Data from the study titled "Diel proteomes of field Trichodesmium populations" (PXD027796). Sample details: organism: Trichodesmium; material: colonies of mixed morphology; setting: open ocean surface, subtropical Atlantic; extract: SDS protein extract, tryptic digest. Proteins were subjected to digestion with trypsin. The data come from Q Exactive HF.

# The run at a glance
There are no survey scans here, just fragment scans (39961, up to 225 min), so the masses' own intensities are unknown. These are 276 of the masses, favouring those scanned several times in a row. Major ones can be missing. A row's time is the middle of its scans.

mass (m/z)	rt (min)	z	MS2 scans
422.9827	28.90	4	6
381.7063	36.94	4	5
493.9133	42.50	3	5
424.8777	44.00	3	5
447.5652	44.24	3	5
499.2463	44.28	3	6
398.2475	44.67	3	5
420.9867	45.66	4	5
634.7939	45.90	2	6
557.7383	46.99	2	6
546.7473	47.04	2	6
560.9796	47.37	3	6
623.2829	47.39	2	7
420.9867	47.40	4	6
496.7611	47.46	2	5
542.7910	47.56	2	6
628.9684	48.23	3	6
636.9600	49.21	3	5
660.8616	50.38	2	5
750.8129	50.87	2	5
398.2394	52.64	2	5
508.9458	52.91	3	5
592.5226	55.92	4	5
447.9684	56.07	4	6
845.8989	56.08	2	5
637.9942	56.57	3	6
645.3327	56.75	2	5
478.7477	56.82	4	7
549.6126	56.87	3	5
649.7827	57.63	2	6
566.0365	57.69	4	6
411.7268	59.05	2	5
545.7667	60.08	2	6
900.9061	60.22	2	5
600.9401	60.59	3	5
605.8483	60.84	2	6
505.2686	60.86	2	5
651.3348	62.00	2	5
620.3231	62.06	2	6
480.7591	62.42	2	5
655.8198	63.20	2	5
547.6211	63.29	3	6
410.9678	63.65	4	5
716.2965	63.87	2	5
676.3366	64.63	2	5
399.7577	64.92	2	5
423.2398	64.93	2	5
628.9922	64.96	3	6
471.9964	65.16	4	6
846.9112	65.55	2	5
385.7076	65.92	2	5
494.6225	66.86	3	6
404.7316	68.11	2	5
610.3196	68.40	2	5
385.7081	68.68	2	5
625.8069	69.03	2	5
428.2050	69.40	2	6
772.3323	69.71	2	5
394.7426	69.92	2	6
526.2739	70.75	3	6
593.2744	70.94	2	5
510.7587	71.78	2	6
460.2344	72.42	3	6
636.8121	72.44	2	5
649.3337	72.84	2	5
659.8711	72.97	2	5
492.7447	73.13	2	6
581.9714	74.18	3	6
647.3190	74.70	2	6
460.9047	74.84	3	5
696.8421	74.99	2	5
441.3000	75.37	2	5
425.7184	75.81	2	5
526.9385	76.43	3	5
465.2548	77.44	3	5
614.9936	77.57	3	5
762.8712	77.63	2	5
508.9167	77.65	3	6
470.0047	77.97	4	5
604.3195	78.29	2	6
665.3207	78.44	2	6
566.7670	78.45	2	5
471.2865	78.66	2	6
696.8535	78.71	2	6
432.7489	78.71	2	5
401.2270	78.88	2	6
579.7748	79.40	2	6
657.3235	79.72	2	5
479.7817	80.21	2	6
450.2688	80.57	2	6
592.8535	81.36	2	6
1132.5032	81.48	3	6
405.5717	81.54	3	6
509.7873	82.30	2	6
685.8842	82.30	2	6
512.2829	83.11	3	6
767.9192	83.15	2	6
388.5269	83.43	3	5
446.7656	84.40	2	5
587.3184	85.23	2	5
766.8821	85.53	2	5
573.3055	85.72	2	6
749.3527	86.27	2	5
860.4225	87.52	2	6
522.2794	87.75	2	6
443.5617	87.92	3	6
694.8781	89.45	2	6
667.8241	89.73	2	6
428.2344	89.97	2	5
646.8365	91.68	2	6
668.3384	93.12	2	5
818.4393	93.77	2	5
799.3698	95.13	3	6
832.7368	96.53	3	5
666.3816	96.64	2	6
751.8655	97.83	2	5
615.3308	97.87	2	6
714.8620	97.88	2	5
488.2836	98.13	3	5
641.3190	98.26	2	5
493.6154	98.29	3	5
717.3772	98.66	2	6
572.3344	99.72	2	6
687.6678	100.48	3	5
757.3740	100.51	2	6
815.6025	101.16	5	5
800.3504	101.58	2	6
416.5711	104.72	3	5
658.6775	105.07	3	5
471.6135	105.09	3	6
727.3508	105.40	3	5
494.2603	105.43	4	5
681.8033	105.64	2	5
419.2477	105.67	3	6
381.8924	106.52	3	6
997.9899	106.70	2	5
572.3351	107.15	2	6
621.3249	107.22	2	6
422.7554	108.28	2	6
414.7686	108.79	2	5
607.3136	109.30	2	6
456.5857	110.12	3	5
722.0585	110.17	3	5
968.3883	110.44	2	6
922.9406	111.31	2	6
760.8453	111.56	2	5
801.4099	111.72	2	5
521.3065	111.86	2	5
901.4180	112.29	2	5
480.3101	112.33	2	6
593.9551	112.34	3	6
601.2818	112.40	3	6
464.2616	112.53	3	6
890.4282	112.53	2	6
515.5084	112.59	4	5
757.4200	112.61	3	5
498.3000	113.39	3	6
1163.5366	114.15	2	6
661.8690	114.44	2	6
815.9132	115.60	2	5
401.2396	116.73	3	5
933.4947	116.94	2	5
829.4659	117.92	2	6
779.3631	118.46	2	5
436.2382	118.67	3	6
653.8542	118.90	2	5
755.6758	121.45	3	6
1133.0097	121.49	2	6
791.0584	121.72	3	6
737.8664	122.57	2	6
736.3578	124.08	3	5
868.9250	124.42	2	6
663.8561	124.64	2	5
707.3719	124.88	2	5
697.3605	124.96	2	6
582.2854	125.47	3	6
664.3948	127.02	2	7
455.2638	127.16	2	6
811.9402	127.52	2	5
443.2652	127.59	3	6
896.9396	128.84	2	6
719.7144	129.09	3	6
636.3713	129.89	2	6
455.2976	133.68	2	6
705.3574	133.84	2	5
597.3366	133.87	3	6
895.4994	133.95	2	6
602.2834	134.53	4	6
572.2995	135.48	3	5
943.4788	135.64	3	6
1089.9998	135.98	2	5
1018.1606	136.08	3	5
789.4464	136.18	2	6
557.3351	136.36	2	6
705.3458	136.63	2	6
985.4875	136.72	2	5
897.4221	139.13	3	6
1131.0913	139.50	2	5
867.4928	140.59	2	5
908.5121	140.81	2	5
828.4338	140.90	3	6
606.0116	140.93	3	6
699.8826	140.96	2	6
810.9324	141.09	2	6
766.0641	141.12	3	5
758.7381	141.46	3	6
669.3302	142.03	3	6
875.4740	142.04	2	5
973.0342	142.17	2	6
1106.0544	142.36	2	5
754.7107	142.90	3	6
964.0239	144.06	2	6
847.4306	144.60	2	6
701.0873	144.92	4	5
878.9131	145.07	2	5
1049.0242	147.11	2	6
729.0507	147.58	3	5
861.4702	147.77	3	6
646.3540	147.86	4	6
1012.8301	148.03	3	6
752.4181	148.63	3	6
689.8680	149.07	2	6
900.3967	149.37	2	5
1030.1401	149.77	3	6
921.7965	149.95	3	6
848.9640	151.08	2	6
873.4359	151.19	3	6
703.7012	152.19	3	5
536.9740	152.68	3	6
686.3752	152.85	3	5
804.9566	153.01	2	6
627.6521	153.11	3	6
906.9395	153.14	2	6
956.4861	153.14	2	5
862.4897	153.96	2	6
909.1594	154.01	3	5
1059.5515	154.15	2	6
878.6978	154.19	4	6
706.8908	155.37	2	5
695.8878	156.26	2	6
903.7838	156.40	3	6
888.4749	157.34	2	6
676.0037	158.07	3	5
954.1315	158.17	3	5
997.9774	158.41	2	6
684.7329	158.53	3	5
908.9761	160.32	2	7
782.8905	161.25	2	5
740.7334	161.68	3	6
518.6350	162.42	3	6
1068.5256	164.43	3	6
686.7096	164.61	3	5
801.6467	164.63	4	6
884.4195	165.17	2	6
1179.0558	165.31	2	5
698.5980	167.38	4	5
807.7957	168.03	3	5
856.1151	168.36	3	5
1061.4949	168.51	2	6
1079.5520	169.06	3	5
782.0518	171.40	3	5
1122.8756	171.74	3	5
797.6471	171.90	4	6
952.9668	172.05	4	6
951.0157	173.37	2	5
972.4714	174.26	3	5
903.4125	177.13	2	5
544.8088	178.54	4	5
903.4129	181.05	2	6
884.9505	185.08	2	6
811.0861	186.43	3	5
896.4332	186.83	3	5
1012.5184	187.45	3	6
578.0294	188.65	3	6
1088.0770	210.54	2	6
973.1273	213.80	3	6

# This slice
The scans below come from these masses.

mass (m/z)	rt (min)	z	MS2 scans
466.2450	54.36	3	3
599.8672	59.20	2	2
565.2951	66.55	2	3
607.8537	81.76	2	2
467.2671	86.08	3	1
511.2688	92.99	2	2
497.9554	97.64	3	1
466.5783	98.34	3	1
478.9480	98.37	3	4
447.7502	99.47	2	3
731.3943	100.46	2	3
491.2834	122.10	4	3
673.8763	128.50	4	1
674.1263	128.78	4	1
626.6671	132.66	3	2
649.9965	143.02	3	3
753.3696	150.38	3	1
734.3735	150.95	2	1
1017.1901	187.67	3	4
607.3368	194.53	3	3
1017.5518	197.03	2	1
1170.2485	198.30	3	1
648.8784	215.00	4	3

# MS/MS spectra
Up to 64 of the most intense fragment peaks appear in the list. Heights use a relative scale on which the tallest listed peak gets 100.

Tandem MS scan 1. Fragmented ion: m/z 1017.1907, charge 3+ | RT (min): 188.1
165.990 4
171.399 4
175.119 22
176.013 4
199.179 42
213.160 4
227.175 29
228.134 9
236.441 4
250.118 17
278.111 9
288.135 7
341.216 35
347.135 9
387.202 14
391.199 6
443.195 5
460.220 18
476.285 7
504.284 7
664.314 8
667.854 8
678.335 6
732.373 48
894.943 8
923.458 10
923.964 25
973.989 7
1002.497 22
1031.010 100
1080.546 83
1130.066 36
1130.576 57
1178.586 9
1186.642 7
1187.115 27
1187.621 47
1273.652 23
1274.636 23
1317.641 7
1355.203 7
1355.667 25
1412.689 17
Shortlist:
1. LINYC(cam)LIVGGTGPLDEWGIAGARE(cam)VYR 55%
2. LINYC(cam)LIVGGTGPLDE(cam)WGIAGAREVYR 10%
Too few site-determining ions to place the modification firmly.
Annotated peaks for the leading candidate:
165.990 4 unassigned
171.399 4 unassigned
175.119 22 y1
176.013 4 unassigned
199.179 42 a2
213.160 4 int. IV
227.175 29 b2
228.134 9 int. IN
236.441 4 unassigned
250.118 17 int. NY-CO
278.111 9 int. NY
288.135 7 unassigned
341.216 35 b3
347.135 9 unassigned
387.202 14 unassigned
391.199 6 int. INY
443.195 5 unassigned
460.220 18 unassigned
476.285 7 a4
504.284 7 b4
664.314 8 b5
667.854 8 y11++
678.335 6 unassigned
732.373 48 y12++
894.943 8 y15++
923.458 10 y16++
923.964 25 unassigned
973.989 7 y17++
1002.497 22 y18++
1031.010 100 y19++
1080.546 83 y20++
1130.066 36 unassigned
1130.576 57 unassigned
1178.586 9 unassigned
1186.642 7 b11-H2O
1187.115 27 unassigned
1187.621 47 b11-NH3
1273.652 23 y23++
1274.636 23 unassigned
1317.641 7 unassigned
1355.203 7 unassigned
1355.667 25 unassigned
1412.689 17 unassigned

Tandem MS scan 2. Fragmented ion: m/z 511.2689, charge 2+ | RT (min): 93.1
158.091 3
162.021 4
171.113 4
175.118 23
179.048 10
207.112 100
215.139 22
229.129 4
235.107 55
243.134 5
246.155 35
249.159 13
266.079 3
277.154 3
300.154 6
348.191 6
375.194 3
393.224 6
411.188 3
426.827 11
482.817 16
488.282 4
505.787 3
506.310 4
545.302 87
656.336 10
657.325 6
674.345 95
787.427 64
Shortlist:
1. AYIEGLEAR 99%
Annotated peaks:
158.091 3 y1-NH3
162.021 4 unassigned
171.113 4 int. GL
175.118 23 y1
179.048 10 unassigned
207.112 100 a2
215.139 22 int. IE-CO
229.129 4 y2-NH3
235.107 55 b2
243.134 5 int. IE
246.155 35 y2
249.159 13 int. YI-CO
266.079 3 unassigned
277.154 3 int. YI
300.154 6 int. IEG
348.191 6 b3
375.194 3 y3
393.224 6 unassigned
411.188 3 unassigned
426.827 11 unassigned
482.817 16 unassigned
488.282 4 y4
505.787 3 unassigned
506.310 4 unassigned
545.302 87 y5
656.336 10 y6-H2O
657.325 6 unassigned
674.345 95 y6
787.427 64 y7

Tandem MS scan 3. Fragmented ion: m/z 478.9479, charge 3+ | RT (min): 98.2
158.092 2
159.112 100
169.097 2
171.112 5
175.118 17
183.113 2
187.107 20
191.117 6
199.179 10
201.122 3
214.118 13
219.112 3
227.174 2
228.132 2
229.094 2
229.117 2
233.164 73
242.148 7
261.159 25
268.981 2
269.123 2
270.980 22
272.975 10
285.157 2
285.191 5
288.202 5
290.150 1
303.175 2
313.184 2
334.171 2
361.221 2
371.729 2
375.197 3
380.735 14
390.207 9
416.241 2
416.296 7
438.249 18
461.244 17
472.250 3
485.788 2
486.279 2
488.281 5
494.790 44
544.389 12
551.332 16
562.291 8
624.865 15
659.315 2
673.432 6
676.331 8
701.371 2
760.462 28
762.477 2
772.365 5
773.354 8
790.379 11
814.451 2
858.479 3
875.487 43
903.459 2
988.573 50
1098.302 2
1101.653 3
Shortlist:
1. SVFIIDSEKKLR 99%
Annotated peaks:
158.092 2 y1-NH3
159.112 100 a2
169.097 2 b2-H2O
171.112 5 unassigned
175.118 17 y1
183.113 2 unassigned
187.107 20 b2
191.117 6 unassigned
199.179 10 int. II-CO
201.122 3 int. ID-CO
214.118 13 unassigned
219.112 3 unassigned
227.174 2 int. II
228.132 2 unassigned
229.094 2 unassigned
229.117 2 int. ID
233.164 73 int. FI-CO
242.148 7 unassigned
261.159 25 int. FI
268.981 2 unassigned
269.123 2 unassigned
270.980 22 unassigned
272.975 10 unassigned
285.157 2 unassigned
285.191 5 unassigned
288.202 5 y2
290.150 1 unassigned
303.175 2 unassigned
313.184 2 unassigned
334.171 2 b3
361.221 2 unassigned
371.729 2 y6-H2O++
375.197 3 unassigned
380.735 14 y6++
390.207 9 unassigned
416.241 2 unassigned
416.296 7 y3
438.249 18 y7++
461.244 17 unassigned
472.250 3 unassigned
485.788 2 y8-H2O++
486.279 2 y8-NH3++
488.281 5 unassigned
494.790 44 y8++
544.389 12 y4
551.332 16 y9++
562.291 8 unassigned
624.865 15 y10++
659.315 2 unassigned
673.432 6 y5
676.331 8 unassigned
701.371 2 unassigned
760.462 28 y6
762.477 2 unassigned
772.365 5 unassigned
773.354 8 unassigned
790.379 11 unassigned
814.451 2 unassigned
858.479 3 unassigned
875.487 43 y7
903.459 2 unassigned
988.573 50 y8
1098.302 2 unassigned
1101.653 3 y9

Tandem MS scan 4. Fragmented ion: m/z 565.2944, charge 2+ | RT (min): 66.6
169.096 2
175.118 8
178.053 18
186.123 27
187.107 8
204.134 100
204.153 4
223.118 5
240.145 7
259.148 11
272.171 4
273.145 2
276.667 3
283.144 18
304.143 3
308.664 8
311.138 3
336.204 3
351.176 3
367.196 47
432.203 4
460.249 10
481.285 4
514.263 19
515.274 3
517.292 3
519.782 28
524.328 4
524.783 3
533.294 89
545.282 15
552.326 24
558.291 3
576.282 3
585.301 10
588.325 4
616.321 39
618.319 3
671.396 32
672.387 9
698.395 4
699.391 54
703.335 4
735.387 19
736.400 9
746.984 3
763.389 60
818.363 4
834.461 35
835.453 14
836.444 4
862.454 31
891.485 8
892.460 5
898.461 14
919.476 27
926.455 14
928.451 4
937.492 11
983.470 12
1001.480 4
Shortlist:
1. M(ox)RQIAFYGK 99%
Annotated peaks:
169.096 2 unassigned
175.118 8 unassigned
178.053 18 unassigned
186.123 27 y2-H2O
187.107 8 y2-NH3
204.134 100 y2
204.153 4 unassigned
223.118 5 unassigned
240.145 7 b2-CH4SO
259.148 11 unassigned
272.171 4 unassigned
273.145 2 b4++
276.667 3 unassigned
283.144 18 unassigned
304.143 3 b2
308.664 8 b5++
311.138 3 unassigned
336.204 3 unassigned
351.176 3 unassigned
367.196 47 y3
432.203 4 b3
460.249 10 unassigned
481.285 4 b4-CH4SO
514.263 19 y4
515.274 3 unassigned
517.292 3 a4
519.782 28 unassigned
524.328 4 unassigned
524.783 3 unassigned
533.294 89 precursor-CH4SO++
545.282 15 b4
552.326 24 b5-CH4SO
558.291 3 unassigned
576.282 3 unassigned
585.301 10 y5
588.325 4 a5
616.321 39 b5
618.319 3 unassigned
671.396 32 unassigned
672.387 9 unassigned
698.395 4 unassigned
699.391 54 b6-CH4SO
703.335 4 unassigned
735.387 19 unassigned
736.400 9 unassigned
746.984 3 unassigned
763.389 60 b6
818.363 4 unassigned
834.461 35 unassigned
835.453 14 unassigned
836.444 4 unassigned
862.454 31 b7-CH4SO
891.485 8 unassigned
892.460 5 unassigned
898.461 14 a7
919.476 27 b8-CH4SO
926.455 14 b7
928.451 4 unassigned
937.492 11 unassigned
983.470 12 b8
1001.480 4 unassigned

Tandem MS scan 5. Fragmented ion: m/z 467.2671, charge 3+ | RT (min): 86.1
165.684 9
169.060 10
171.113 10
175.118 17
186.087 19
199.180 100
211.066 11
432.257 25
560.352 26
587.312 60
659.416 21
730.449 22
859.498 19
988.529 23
Shortlist:
1. LIGQEEAVKAVSR 99%
Annotated peaks:
165.684 9 unassigned
169.060 10 unassigned
171.113 10 int. IG
175.118 17 y1
186.087 19 int. GQ
199.180 100 a2
211.066 11 unassigned
432.257 25 y4
560.352 26 y5
587.312 60 y11++
659.416 21 y6
730.449 22 y7
859.498 19 y8
988.529 23 y9

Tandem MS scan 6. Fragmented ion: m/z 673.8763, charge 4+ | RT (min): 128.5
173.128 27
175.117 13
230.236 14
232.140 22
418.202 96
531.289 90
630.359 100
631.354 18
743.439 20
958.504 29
Shortlist:
1. TVRPFTQQYTLKN(deam)GKSVIVLGEGR 80%
2. TVRPFTQQYTLKNGKSVIVLGEGR picked at isotope +1 5%
The extra dalton could be deamidation or an isotope peak.
Annotated peaks for the leading candidate:
173.128 27 a2
175.117 13 y1
230.236 14 unassigned
232.140 22 y2
418.202 96 y4
531.289 90 y5
630.359 100 y6
631.354 18 unassigned
743.439 20 y7
958.504 29 b8

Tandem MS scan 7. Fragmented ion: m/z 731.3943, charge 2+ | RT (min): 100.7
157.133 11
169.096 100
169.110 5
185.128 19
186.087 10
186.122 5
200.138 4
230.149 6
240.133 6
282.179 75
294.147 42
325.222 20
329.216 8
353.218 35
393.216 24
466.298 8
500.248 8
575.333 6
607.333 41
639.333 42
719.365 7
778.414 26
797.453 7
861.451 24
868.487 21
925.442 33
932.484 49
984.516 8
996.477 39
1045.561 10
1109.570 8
Shortlist:
1. LAPALAM(ox)GNTLVM(ox)K 99%
Annotated peaks:
157.133 11 a2
169.096 100 int. AP
169.110 5 unassigned
185.128 19 b2
186.087 10 unassigned
186.122 5 unassigned
200.138 4 unassigned
230.149 6 y2-CH4SO
240.133 6 int. APA
282.179 75 b3
294.147 42 y2
325.222 20 a4
329.216 8 y3-CH4SO
353.218 35 b4
393.216 24 y3
466.298 8 b5
500.248 8 unassigned
575.333 6 unassigned
607.333 41 y12-CH4SO++
639.333 42 y12++
719.365 7 unassigned
778.414 26 y7
797.453 7 unassigned
861.451 24 y8-CH4SO
868.487 21 unassigned
925.442 33 y8
932.484 49 y9-CH4SO
984.516 8 unassigned
996.477 39 y9
1045.561 10 y10-CH4SO
1109.570 8 y10

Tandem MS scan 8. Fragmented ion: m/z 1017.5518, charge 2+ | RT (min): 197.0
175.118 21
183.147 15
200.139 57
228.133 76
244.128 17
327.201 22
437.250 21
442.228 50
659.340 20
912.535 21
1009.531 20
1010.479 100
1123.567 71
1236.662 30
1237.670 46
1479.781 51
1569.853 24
Shortlist:
1. NLVDLDKLLGNSLSDYVR 90%
Annotated peaks:
175.118 21 y1
183.147 15 unassigned
200.139 57 a2
228.133 76 b2
244.128 17 int. DK
327.201 22 b3
437.250 21 y3
442.228 50 b4
659.340 20 unassigned
912.535 21 unassigned
1009.531 20 unassigned
1010.479 100 y9
1123.567 71 y10
1236.662 30 y11
1237.670 46 y11 isotope
1479.781 51 y13
1569.853 24 unassigned

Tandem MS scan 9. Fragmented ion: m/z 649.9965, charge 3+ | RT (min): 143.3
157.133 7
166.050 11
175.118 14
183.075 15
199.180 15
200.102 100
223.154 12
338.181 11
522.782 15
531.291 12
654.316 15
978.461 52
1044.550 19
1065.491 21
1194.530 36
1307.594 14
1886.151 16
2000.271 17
Shortlist:
1. AQIISQLESPHQMFYR 90%
Annotated peaks:
157.133 7 unassigned
166.050 11 unassigned
175.118 14 y1
183.075 15 b2-NH3
199.180 15 unassigned
200.102 100 b2
223.154 12 unassigned
338.181 11 y2
522.782 15 unassigned
531.291 12 unassigned
654.316 15 y10++
978.461 52 y7
1044.550 19 unassigned
1065.491 21 y8
1194.530 36 y9
1307.594 14 y10
1886.151 16 unassigned
2000.271 17 unassigned

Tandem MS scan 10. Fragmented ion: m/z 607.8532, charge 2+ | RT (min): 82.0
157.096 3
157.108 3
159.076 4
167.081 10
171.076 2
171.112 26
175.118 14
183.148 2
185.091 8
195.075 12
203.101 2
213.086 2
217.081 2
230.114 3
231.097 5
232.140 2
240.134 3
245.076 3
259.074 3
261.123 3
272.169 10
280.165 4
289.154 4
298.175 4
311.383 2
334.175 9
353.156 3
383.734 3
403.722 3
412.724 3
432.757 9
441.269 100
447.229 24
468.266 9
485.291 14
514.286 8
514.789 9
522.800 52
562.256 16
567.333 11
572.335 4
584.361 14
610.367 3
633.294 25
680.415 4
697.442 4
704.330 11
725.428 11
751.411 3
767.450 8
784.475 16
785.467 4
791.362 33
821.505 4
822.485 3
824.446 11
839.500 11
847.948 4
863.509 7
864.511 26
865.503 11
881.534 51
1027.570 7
Shortlist:
1. SVFPSIVGRPR 99%
Annotated peaks:
157.096 3 int. VG
157.108 3 y1-H2O
159.076 4 unassigned
167.081 10 int. PS-H2O
171.076 2 unassigned
171.112 26 unassigned
175.118 14 y1
183.148 2 unassigned
185.091 8 int. PS
195.075 12 unassigned
203.101 2 unassigned
213.086 2 unassigned
217.081 2 unassigned
230.114 3 unassigned
231.097 5 unassigned
232.140 2 unassigned
240.134 3 unassigned
245.076 3 unassigned
259.074 3 unassigned
261.123 3 unassigned
272.169 10 y2
280.165 4 int. PSI-H2O
289.154 4 unassigned
298.175 4 int. PSI
311.383 2 unassigned
334.175 9 b3
353.156 3 unassigned
383.734 3 y7-H2O++
403.722 3 unassigned
412.724 3 unassigned
432.757 9 y8-NH3++
441.269 100 y8++
447.229 24 unassigned
468.266 9 y4-NH3
485.291 14 y4
514.286 8 unassigned
514.789 9 unassigned
522.800 52 unassigned
562.256 16 unassigned
567.333 11 y5-NH3
572.335 4 unassigned
584.361 14 y5
610.367 3 int. PSIVGR
633.294 25 unassigned
680.415 4 y6-NH3
697.442 4 y6
704.330 11 unassigned
725.428 11 unassigned
751.411 3 unassigned
767.450 8 y7-NH3
784.475 16 y7
785.467 4 unassigned
791.362 33 unassigned
821.505 4 unassigned
822.485 3 unassigned
824.446 11 unassigned
839.500 11 unassigned
847.948 4 unassigned
863.509 7 y8-H2O
864.511 26 y8-NH3
865.503 11 unassigned
881.534 51 y8
1027.570 7 unassigned

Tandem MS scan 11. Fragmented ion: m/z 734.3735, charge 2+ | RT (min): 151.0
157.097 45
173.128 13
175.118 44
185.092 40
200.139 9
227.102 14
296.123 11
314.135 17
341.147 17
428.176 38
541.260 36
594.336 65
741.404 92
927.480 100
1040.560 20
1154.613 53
Shortlist:
1. SPQ(deam)NLWFGFSKR 99%
Annotated peaks:
157.097 45 a2
173.128 13 unassigned
175.118 44 y1
185.092 40 b2
200.139 9 unassigned
227.102 14 int. PQ(deam)
296.123 11 b3-H2O
314.135 17 b3
341.147 17 int. PQ(deam)N
428.176 38 b4
541.260 36 b5
594.336 65 y5
741.404 92 y6
927.480 100 y7
1040.560 20 y8
1154.613 53 y9

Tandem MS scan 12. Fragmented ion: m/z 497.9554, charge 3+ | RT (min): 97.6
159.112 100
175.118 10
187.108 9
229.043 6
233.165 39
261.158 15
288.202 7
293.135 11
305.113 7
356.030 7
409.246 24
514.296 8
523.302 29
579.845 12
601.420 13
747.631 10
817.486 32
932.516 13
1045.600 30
Shortlist:
1. SVFIIDSEK(cam)KLR 35%
2. SVFIIDSEKK(cam)LR 30%
3. SVFIIDSE(cam)KKLR 5%
Too few site-determining ions to place the modification firmly.
Annotated peaks for the leading candidate:
159.112 100 a2
175.118 10 y1
187.108 9 b2
229.043 6 unassigned
233.165 39 int. FI-CO
261.158 15 int. FI
288.202 7 y2
293.135 11 unassigned
305.113 7 unassigned
356.030 7 unassigned
409.246 24 y6++
514.296 8 y8-H2O++
523.302 29 y8++
579.845 12 y9++
601.420 13 y4
747.631 10 unassigned
817.486 32 y6
932.516 13 y7
1045.600 30 y8

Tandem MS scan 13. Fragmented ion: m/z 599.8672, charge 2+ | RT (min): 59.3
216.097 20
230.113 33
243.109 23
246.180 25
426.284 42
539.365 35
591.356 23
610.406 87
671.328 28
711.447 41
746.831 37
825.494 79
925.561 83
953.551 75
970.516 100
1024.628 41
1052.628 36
Shortlist:
1. RGVILATNQVK 98%
Annotated peaks:
216.097 20 int. TN
230.113 33 unassigned
243.109 23 int. NQ
246.180 25 y2
426.284 42 b4
539.365 35 b5
591.356 23 precursor-NH3++
610.406 87 b6
671.328 28 unassigned
711.447 41 b7
746.831 37 unassigned
825.494 79 b8
925.561 83 a9
953.551 75 b9
970.516 100 unassigned
1024.628 41 y10-H2O
1052.628 36 b10

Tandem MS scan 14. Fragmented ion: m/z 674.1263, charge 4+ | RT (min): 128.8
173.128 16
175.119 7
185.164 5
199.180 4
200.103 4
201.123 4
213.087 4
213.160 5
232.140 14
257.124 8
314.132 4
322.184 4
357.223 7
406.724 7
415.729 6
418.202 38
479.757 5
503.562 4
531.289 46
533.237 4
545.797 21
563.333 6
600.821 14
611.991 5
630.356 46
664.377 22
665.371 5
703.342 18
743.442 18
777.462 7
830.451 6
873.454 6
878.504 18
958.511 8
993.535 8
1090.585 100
Shortlist:
1. TVRPFTQQYTLKN(deam)GKSVIVLGEGR picked at isotope +1 90%
Annotated peaks:
173.128 16 a2
175.119 7 y1
185.164 5 int. VI-CO
199.180 4 unassigned
200.103 4 unassigned
201.123 4 b2
213.087 4 unassigned
213.160 5 int. VI
232.140 14 y2
257.124 8 int. QQ
314.132 4 unassigned
322.184 4 unassigned
357.223 7 b3
406.724 7 b7-H2O++
415.729 6 b7++
418.202 38 y4
479.757 5 b8++
503.562 4 unassigned
531.289 46 y5
533.237 4 unassigned
545.797 21 unassigned
563.333 6 unassigned
600.821 14 unassigned
611.991 5 unassigned
630.356 46 y6
664.377 22 y18+++
665.371 5 unassigned
703.342 18 unassigned
743.442 18 y7
777.462 7 y15-H2O++
830.451 6 b7
873.454 6 unassigned
878.504 18 unassigned
958.511 8 b8
993.535 8 unassigned
1090.585 100 unassigned

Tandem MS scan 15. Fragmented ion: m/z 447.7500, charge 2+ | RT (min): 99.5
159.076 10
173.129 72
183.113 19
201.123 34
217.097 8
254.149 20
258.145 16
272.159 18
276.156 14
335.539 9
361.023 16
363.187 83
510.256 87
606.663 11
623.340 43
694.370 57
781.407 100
Shortlist:
1. LSALFSEK 99%
Annotated peaks:
159.076 10 int. SA
173.129 72 a2
183.113 19 b2-H2O
201.123 34 b2
217.097 8 unassigned
254.149 20 b3-H2O
258.145 16 y2-H2O
272.159 18 b3
276.156 14 y2
335.539 9 unassigned
361.023 16 unassigned
363.187 83 y3
510.256 87 y4
606.663 11 unassigned
623.340 43 y5
694.370 57 y6
781.407 100 y7

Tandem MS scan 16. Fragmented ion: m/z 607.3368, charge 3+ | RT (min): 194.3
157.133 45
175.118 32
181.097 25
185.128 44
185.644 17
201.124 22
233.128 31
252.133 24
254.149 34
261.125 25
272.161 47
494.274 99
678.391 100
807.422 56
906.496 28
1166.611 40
Shortlist:
1. ALSLPTAPYVEALTFAR 99%
Annotated peaks:
157.133 45 a2
175.118 32 y1
181.097 25 unassigned
185.128 44 b2
185.644 17 unassigned
201.124 22 int. LS
233.128 31 int. PY-CO
252.133 24 unassigned
254.149 34 b3-H2O
261.125 25 int. PY
272.161 47 b3
494.274 99 y4
678.391 100 y6
807.422 56 y7
906.496 28 y8
1166.611 40 y10

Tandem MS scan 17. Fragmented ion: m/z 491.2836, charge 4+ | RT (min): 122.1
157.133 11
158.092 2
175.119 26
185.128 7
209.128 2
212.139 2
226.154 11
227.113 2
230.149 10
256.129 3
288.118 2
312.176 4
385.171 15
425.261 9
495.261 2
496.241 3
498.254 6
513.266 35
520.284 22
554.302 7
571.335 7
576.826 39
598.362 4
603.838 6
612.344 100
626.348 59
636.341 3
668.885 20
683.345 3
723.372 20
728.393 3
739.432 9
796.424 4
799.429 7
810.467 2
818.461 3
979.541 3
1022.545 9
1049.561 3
Shortlist:
1. KPTGEILAISRIEEIHR 99%
Annotated peaks:
157.133 11 int. LA-CO
158.092 2 y1-NH3
175.119 26 y1
185.128 7 int. LA
209.128 2 b2-NH3
212.139 2 unassigned
226.154 11 b2
227.113 2 unassigned
230.149 10 unassigned
256.129 3 int. PTG
288.118 2 int. TGE
312.176 4 y2
385.171 15 int. PTGE
425.261 9 y3
495.261 2 unassigned
496.241 3 b5-NH3
498.254 6 int. PTGEI
513.266 35 b5
520.284 22 y8++
554.302 7 y4
571.335 7 unassigned
576.826 39 y9++
598.362 4 unassigned
603.838 6 y10-NH3++
612.344 100 y10++
626.348 59 b6
636.341 3 unassigned
668.885 20 y11++
683.345 3 y5
723.372 20 unassigned
728.393 3 unassigned
739.432 9 b7
796.424 4 y6
799.429 7 unassigned
810.467 2 b8
818.461 3 y14++
979.541 3 unassigned
1022.545 9 y8-NH3
1049.561 3 unassigned

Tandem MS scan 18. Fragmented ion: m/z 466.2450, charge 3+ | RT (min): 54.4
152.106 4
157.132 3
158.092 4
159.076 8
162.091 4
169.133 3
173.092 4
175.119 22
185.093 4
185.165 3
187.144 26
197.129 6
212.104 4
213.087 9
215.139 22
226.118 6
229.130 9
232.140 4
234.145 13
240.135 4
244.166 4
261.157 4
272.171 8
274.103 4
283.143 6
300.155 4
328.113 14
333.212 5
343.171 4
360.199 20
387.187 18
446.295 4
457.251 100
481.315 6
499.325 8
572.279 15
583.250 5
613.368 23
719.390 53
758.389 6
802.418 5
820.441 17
Shortlist:
1. TGVKLNPDDPQGR 99%
Annotated peaks:
152.106 4 unassigned
157.132 3 unassigned
158.092 4 y1-NH3
159.076 8 b2
162.091 4 unassigned
169.133 3 unassigned
173.092 4 unassigned
175.119 22 y1
185.093 4 int. PD-CO
185.165 3 unassigned
187.144 26 unassigned
197.129 6 unassigned
212.104 4 int. NP
213.087 9 int. PD
215.139 22 unassigned
226.118 6 int. PQ
229.130 9 y4++
232.140 4 y2
234.145 13 unassigned
240.135 4 b3-H2O
244.166 4 unassigned
261.157 4 unassigned
272.171 8 unassigned
274.103 4 unassigned
283.143 6 unassigned
300.155 4 unassigned
328.113 14 int. PDD
333.212 5 unassigned
343.171 4 y3-NH3
360.199 20 y3
387.187 18 unassigned
446.295 4 unassigned
457.251 100 y4
481.315 6 b5-H2O
499.325 8 b5
572.279 15 y5
583.250 5 unassigned
613.368 23 b6
719.390 53 unassigned
758.389 6 unassigned
802.418 5 unassigned
820.441 17 unassigned

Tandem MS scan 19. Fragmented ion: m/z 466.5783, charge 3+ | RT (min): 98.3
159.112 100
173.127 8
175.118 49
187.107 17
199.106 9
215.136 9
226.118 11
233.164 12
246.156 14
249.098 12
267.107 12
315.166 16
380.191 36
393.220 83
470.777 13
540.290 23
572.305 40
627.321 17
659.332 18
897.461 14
Shortlist:
1. SVDKAVGNSFFAR 99%
Annotated peaks:
159.112 100 a2
173.127 8 unassigned
175.118 49 y1
187.107 17 b2
199.106 9 unassigned
215.136 9 unassigned
226.118 11 unassigned
233.164 12 unassigned
246.156 14 y2
249.098 12 unassigned
267.107 12 unassigned
315.166 16 int. DKA
380.191 36 unassigned
393.220 83 y3
470.777 13 unassigned
540.290 23 y4
572.305 40 unassigned
627.321 17 y5
659.332 18 unassigned
897.461 14 y8

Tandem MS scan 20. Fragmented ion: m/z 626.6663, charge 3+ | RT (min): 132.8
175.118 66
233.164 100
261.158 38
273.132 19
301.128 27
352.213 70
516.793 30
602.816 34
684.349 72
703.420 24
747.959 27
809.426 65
Shortlist:
1. LFLHYGDLTDGTTLRR 90%
Annotated peaks:
175.118 66 y1
233.164 100 a2
261.158 38 b2
273.132 19 int. HY-CO
301.128 27 int. HY
352.213 70 y6++
516.793 30 y9++
602.816 34 y11++
684.349 72 y12++
703.420 24 y6
747.959 27 unassigned
809.426 65 y14++

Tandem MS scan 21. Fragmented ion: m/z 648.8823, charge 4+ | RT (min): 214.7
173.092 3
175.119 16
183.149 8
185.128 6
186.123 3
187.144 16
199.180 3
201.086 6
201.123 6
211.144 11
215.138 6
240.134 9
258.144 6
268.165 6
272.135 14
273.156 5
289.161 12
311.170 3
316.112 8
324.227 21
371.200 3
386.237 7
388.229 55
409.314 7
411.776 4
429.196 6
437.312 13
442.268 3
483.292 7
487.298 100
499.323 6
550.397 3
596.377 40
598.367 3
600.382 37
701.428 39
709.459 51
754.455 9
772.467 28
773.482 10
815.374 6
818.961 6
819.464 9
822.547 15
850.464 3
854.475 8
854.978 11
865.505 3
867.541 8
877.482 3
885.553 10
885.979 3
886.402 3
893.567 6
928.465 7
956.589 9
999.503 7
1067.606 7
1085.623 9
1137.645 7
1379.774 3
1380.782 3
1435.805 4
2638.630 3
Shortlist:
1. SGKPLLILAEDIEKEALATLVVNR 99%
Annotated peaks:
173.092 3 int. AT
175.119 16 y1
183.149 8 int. PL-CO
185.128 6 int. LA
186.123 3 int. GK
187.144 16 int. TL-CO
199.180 3 unassigned
201.086 6 int. AE
201.123 6 unassigned
211.144 11 int. PL
215.138 6 int. TL
240.134 9 int. EK-H2O
258.144 6 int. EK
268.165 6 unassigned
272.135 14 y2-NH3
273.156 5 b3
289.161 12 y2
311.170 3 unassigned
316.112 8 int. AED
324.227 21 int. PLL
371.200 3 y3-NH3
386.237 7 unassigned
388.229 55 y3
409.314 7 unassigned
411.776 4 b8++
429.196 6 int. LAED
437.312 13 int. PLLI
442.268 3 int. KEAL
483.292 7 b5
487.298 100 y4
499.323 6 unassigned
550.397 3 int. PLLIL
596.377 40 b6
598.367 3 y11-H2O++
600.382 37 y5
701.428 39 y6
709.459 51 b7
754.455 9 unassigned
772.467 28 y7
773.482 10 unassigned
815.374 6 unassigned
818.961 6 b15++
819.464 9 b15++ isotope
822.547 15 b8
850.464 3 y15++
854.475 8 b16++
854.978 11 b16++ isotope
865.505 3 unassigned
867.541 8 y8-H2O
877.482 3 unassigned
885.553 10 y8
885.979 3 y16++
886.402 3 unassigned
893.567 6 unassigned
928.465 7 unassigned
956.589 9 y9
999.503 7 unassigned
1067.606 7 unassigned
1085.623 9 y10
1137.645 7 b11
1379.774 3 b13
1380.782 3 b13 isotope
1435.805 4 unassigned
2638.630 3 unassigned

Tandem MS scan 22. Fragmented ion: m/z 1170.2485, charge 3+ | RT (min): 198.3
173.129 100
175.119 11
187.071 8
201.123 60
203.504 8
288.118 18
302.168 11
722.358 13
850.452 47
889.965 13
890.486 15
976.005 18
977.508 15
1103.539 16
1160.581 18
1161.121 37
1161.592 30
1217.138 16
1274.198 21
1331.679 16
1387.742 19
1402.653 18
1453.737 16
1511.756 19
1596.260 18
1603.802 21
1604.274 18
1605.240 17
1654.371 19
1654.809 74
Shortlist:
1. TVTGEDDEDLIQ(deam)QIGDRAVILFNDKAQGYQR 30%
2. TVTGEDDEDLIQQIGDRAVILFN(deam)DKAQGYQR 25%
3. TVTGEDDEDLIQQ(deam)IGDRAVILFNDKAQGYQR 20%
Too few site-determining ions to place the modification firmly.
Annotated peaks for the leading candidate:
173.129 100 a2
175.119 11 y1
187.071 8 int. GE
201.123 60 b2
203.504 8 unassigned
288.118 18 int. TGE
302.168 11 b3
722.358 13 y6
850.452 47 y7
889.965 13 unassigned
890.486 15 unassigned
976.005 18 y17++
977.508 15 unassigned
1103.539 16 y29+++
1160.581 18 unassigned
1161.121 37 y20++
1161.592 30 unassigned
1217.138 16 unassigned
1274.198 21 y22++
1331.679 16 y23++
1387.742 19 unassigned
1402.653 18 unassigned
1453.737 16 y25++
1511.756 19 unassigned
1596.260 18 unassigned
1603.802 21 b29++
1604.274 18 y28++
1605.240 17 unassigned
1654.371 19 unassigned
1654.809 74 y29++

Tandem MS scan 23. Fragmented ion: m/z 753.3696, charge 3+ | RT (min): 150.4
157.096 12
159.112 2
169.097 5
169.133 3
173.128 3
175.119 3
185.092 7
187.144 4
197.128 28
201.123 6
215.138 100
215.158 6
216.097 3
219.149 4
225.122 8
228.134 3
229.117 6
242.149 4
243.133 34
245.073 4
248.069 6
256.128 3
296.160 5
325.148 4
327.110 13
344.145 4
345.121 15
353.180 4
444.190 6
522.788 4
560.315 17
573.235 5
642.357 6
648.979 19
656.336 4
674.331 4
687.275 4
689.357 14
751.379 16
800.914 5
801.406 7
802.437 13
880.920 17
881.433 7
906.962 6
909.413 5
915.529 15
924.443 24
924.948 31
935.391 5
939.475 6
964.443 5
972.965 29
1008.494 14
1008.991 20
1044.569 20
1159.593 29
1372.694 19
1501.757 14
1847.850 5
Shortlist:
1. EIAPSC(cam)VENVDELIERQEK 99%
Annotated peaks:
157.096 12 int. PS-CO
159.112 2 unassigned
169.097 5 int. AP
169.133 3 unassigned
173.128 3 unassigned
175.119 3 unassigned
185.092 7 int. PS
187.144 4 unassigned
197.128 28 unassigned
201.123 6 int. VE-CO
215.138 100 a2
215.158 6 unassigned
216.097 3 unassigned
219.149 4 unassigned
225.122 8 b2-H2O
228.134 3 unassigned
229.117 6 int. VE
242.149 4 unassigned
243.133 34 b2
245.073 4 unassigned
248.069 6 int. SC(cam)
256.128 3 int. APS
296.160 5 b3-H2O
325.148 4 unassigned
327.110 13 int. PSC(cam)-H2O
344.145 4 int. VDE
345.121 15 int. PSC(cam)
353.180 4 unassigned
444.190 6 int. PSC(cam)V
522.788 4 y8++
560.315 17 y4
573.235 5 int. PSC(cam)VE
642.357 6 unassigned
648.979 19 y16+++
656.336 4 unassigned
674.331 4 unassigned
687.275 4 int. PSC(cam)VEN
689.357 14 y5
751.379 16 y12++
800.914 5 y13++
801.406 7 unassigned
802.437 13 y6
880.920 17 y14++
881.433 7 unassigned
906.962 6 unassigned
909.413 5 unassigned
915.529 15 y7
924.443 24 y15++
924.948 31 y15++ isotope
935.391 5 unassigned
939.475 6 unassigned
964.443 5 y16-NH3++
972.965 29 y16++
1008.494 14 y17++
1008.991 20 y17++ isotope
1044.569 20 y8
1159.593 29 y9
1372.694 19 y11
1501.757 14 y12
1847.850 5 y15

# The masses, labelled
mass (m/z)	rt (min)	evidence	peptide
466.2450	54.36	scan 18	TGVKLNPDDPQGR
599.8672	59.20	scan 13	RGVILATNQVK
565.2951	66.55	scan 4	M(ox)RQIAFYGK
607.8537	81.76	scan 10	SVFPSIVGRPR
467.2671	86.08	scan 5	LIGQEEAVKAVSR
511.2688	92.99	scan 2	AYIEGLEAR
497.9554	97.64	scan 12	SVFIIDSEK(cam)KLR (only a guess)
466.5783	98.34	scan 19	SVDKAVGNSFFAR
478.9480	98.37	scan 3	SVFIIDSEKKLR
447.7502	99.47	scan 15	LSALFSEK
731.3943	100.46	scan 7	LAPALAM(ox)GNTLVM(ox)K
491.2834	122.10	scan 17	KPTGEILAISRIEEIHR
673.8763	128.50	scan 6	TVRPFTQQYTLKN(deam)GKSVIVLGEGR (uncertain)
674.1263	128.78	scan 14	TVRPFTQQYTLKN(deam)GKSVIVLGEGR picked at isotope +1
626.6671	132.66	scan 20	LFLHYGDLTDGTTLRR
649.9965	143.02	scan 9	AQIISQLESPHQMFYR
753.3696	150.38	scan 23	EIAPSC(cam)VENVDELIERQEK
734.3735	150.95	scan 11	SPQ(deam)NLWFGFSKR
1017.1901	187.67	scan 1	LINYC(cam)LIVGGTGPLDEWGIAGARE(cam)VYR (uncertain)
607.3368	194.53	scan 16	ALSLPTAPYVEALTFAR
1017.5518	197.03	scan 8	NLVDLDKLLGNSLSDYVR
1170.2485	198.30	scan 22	TVTGEDDEDLIQ(deam)QIGDRAVILFNDKAQGYQR (only a guess)
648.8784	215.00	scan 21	SGKPLLILAEDIEKEALATLVVNR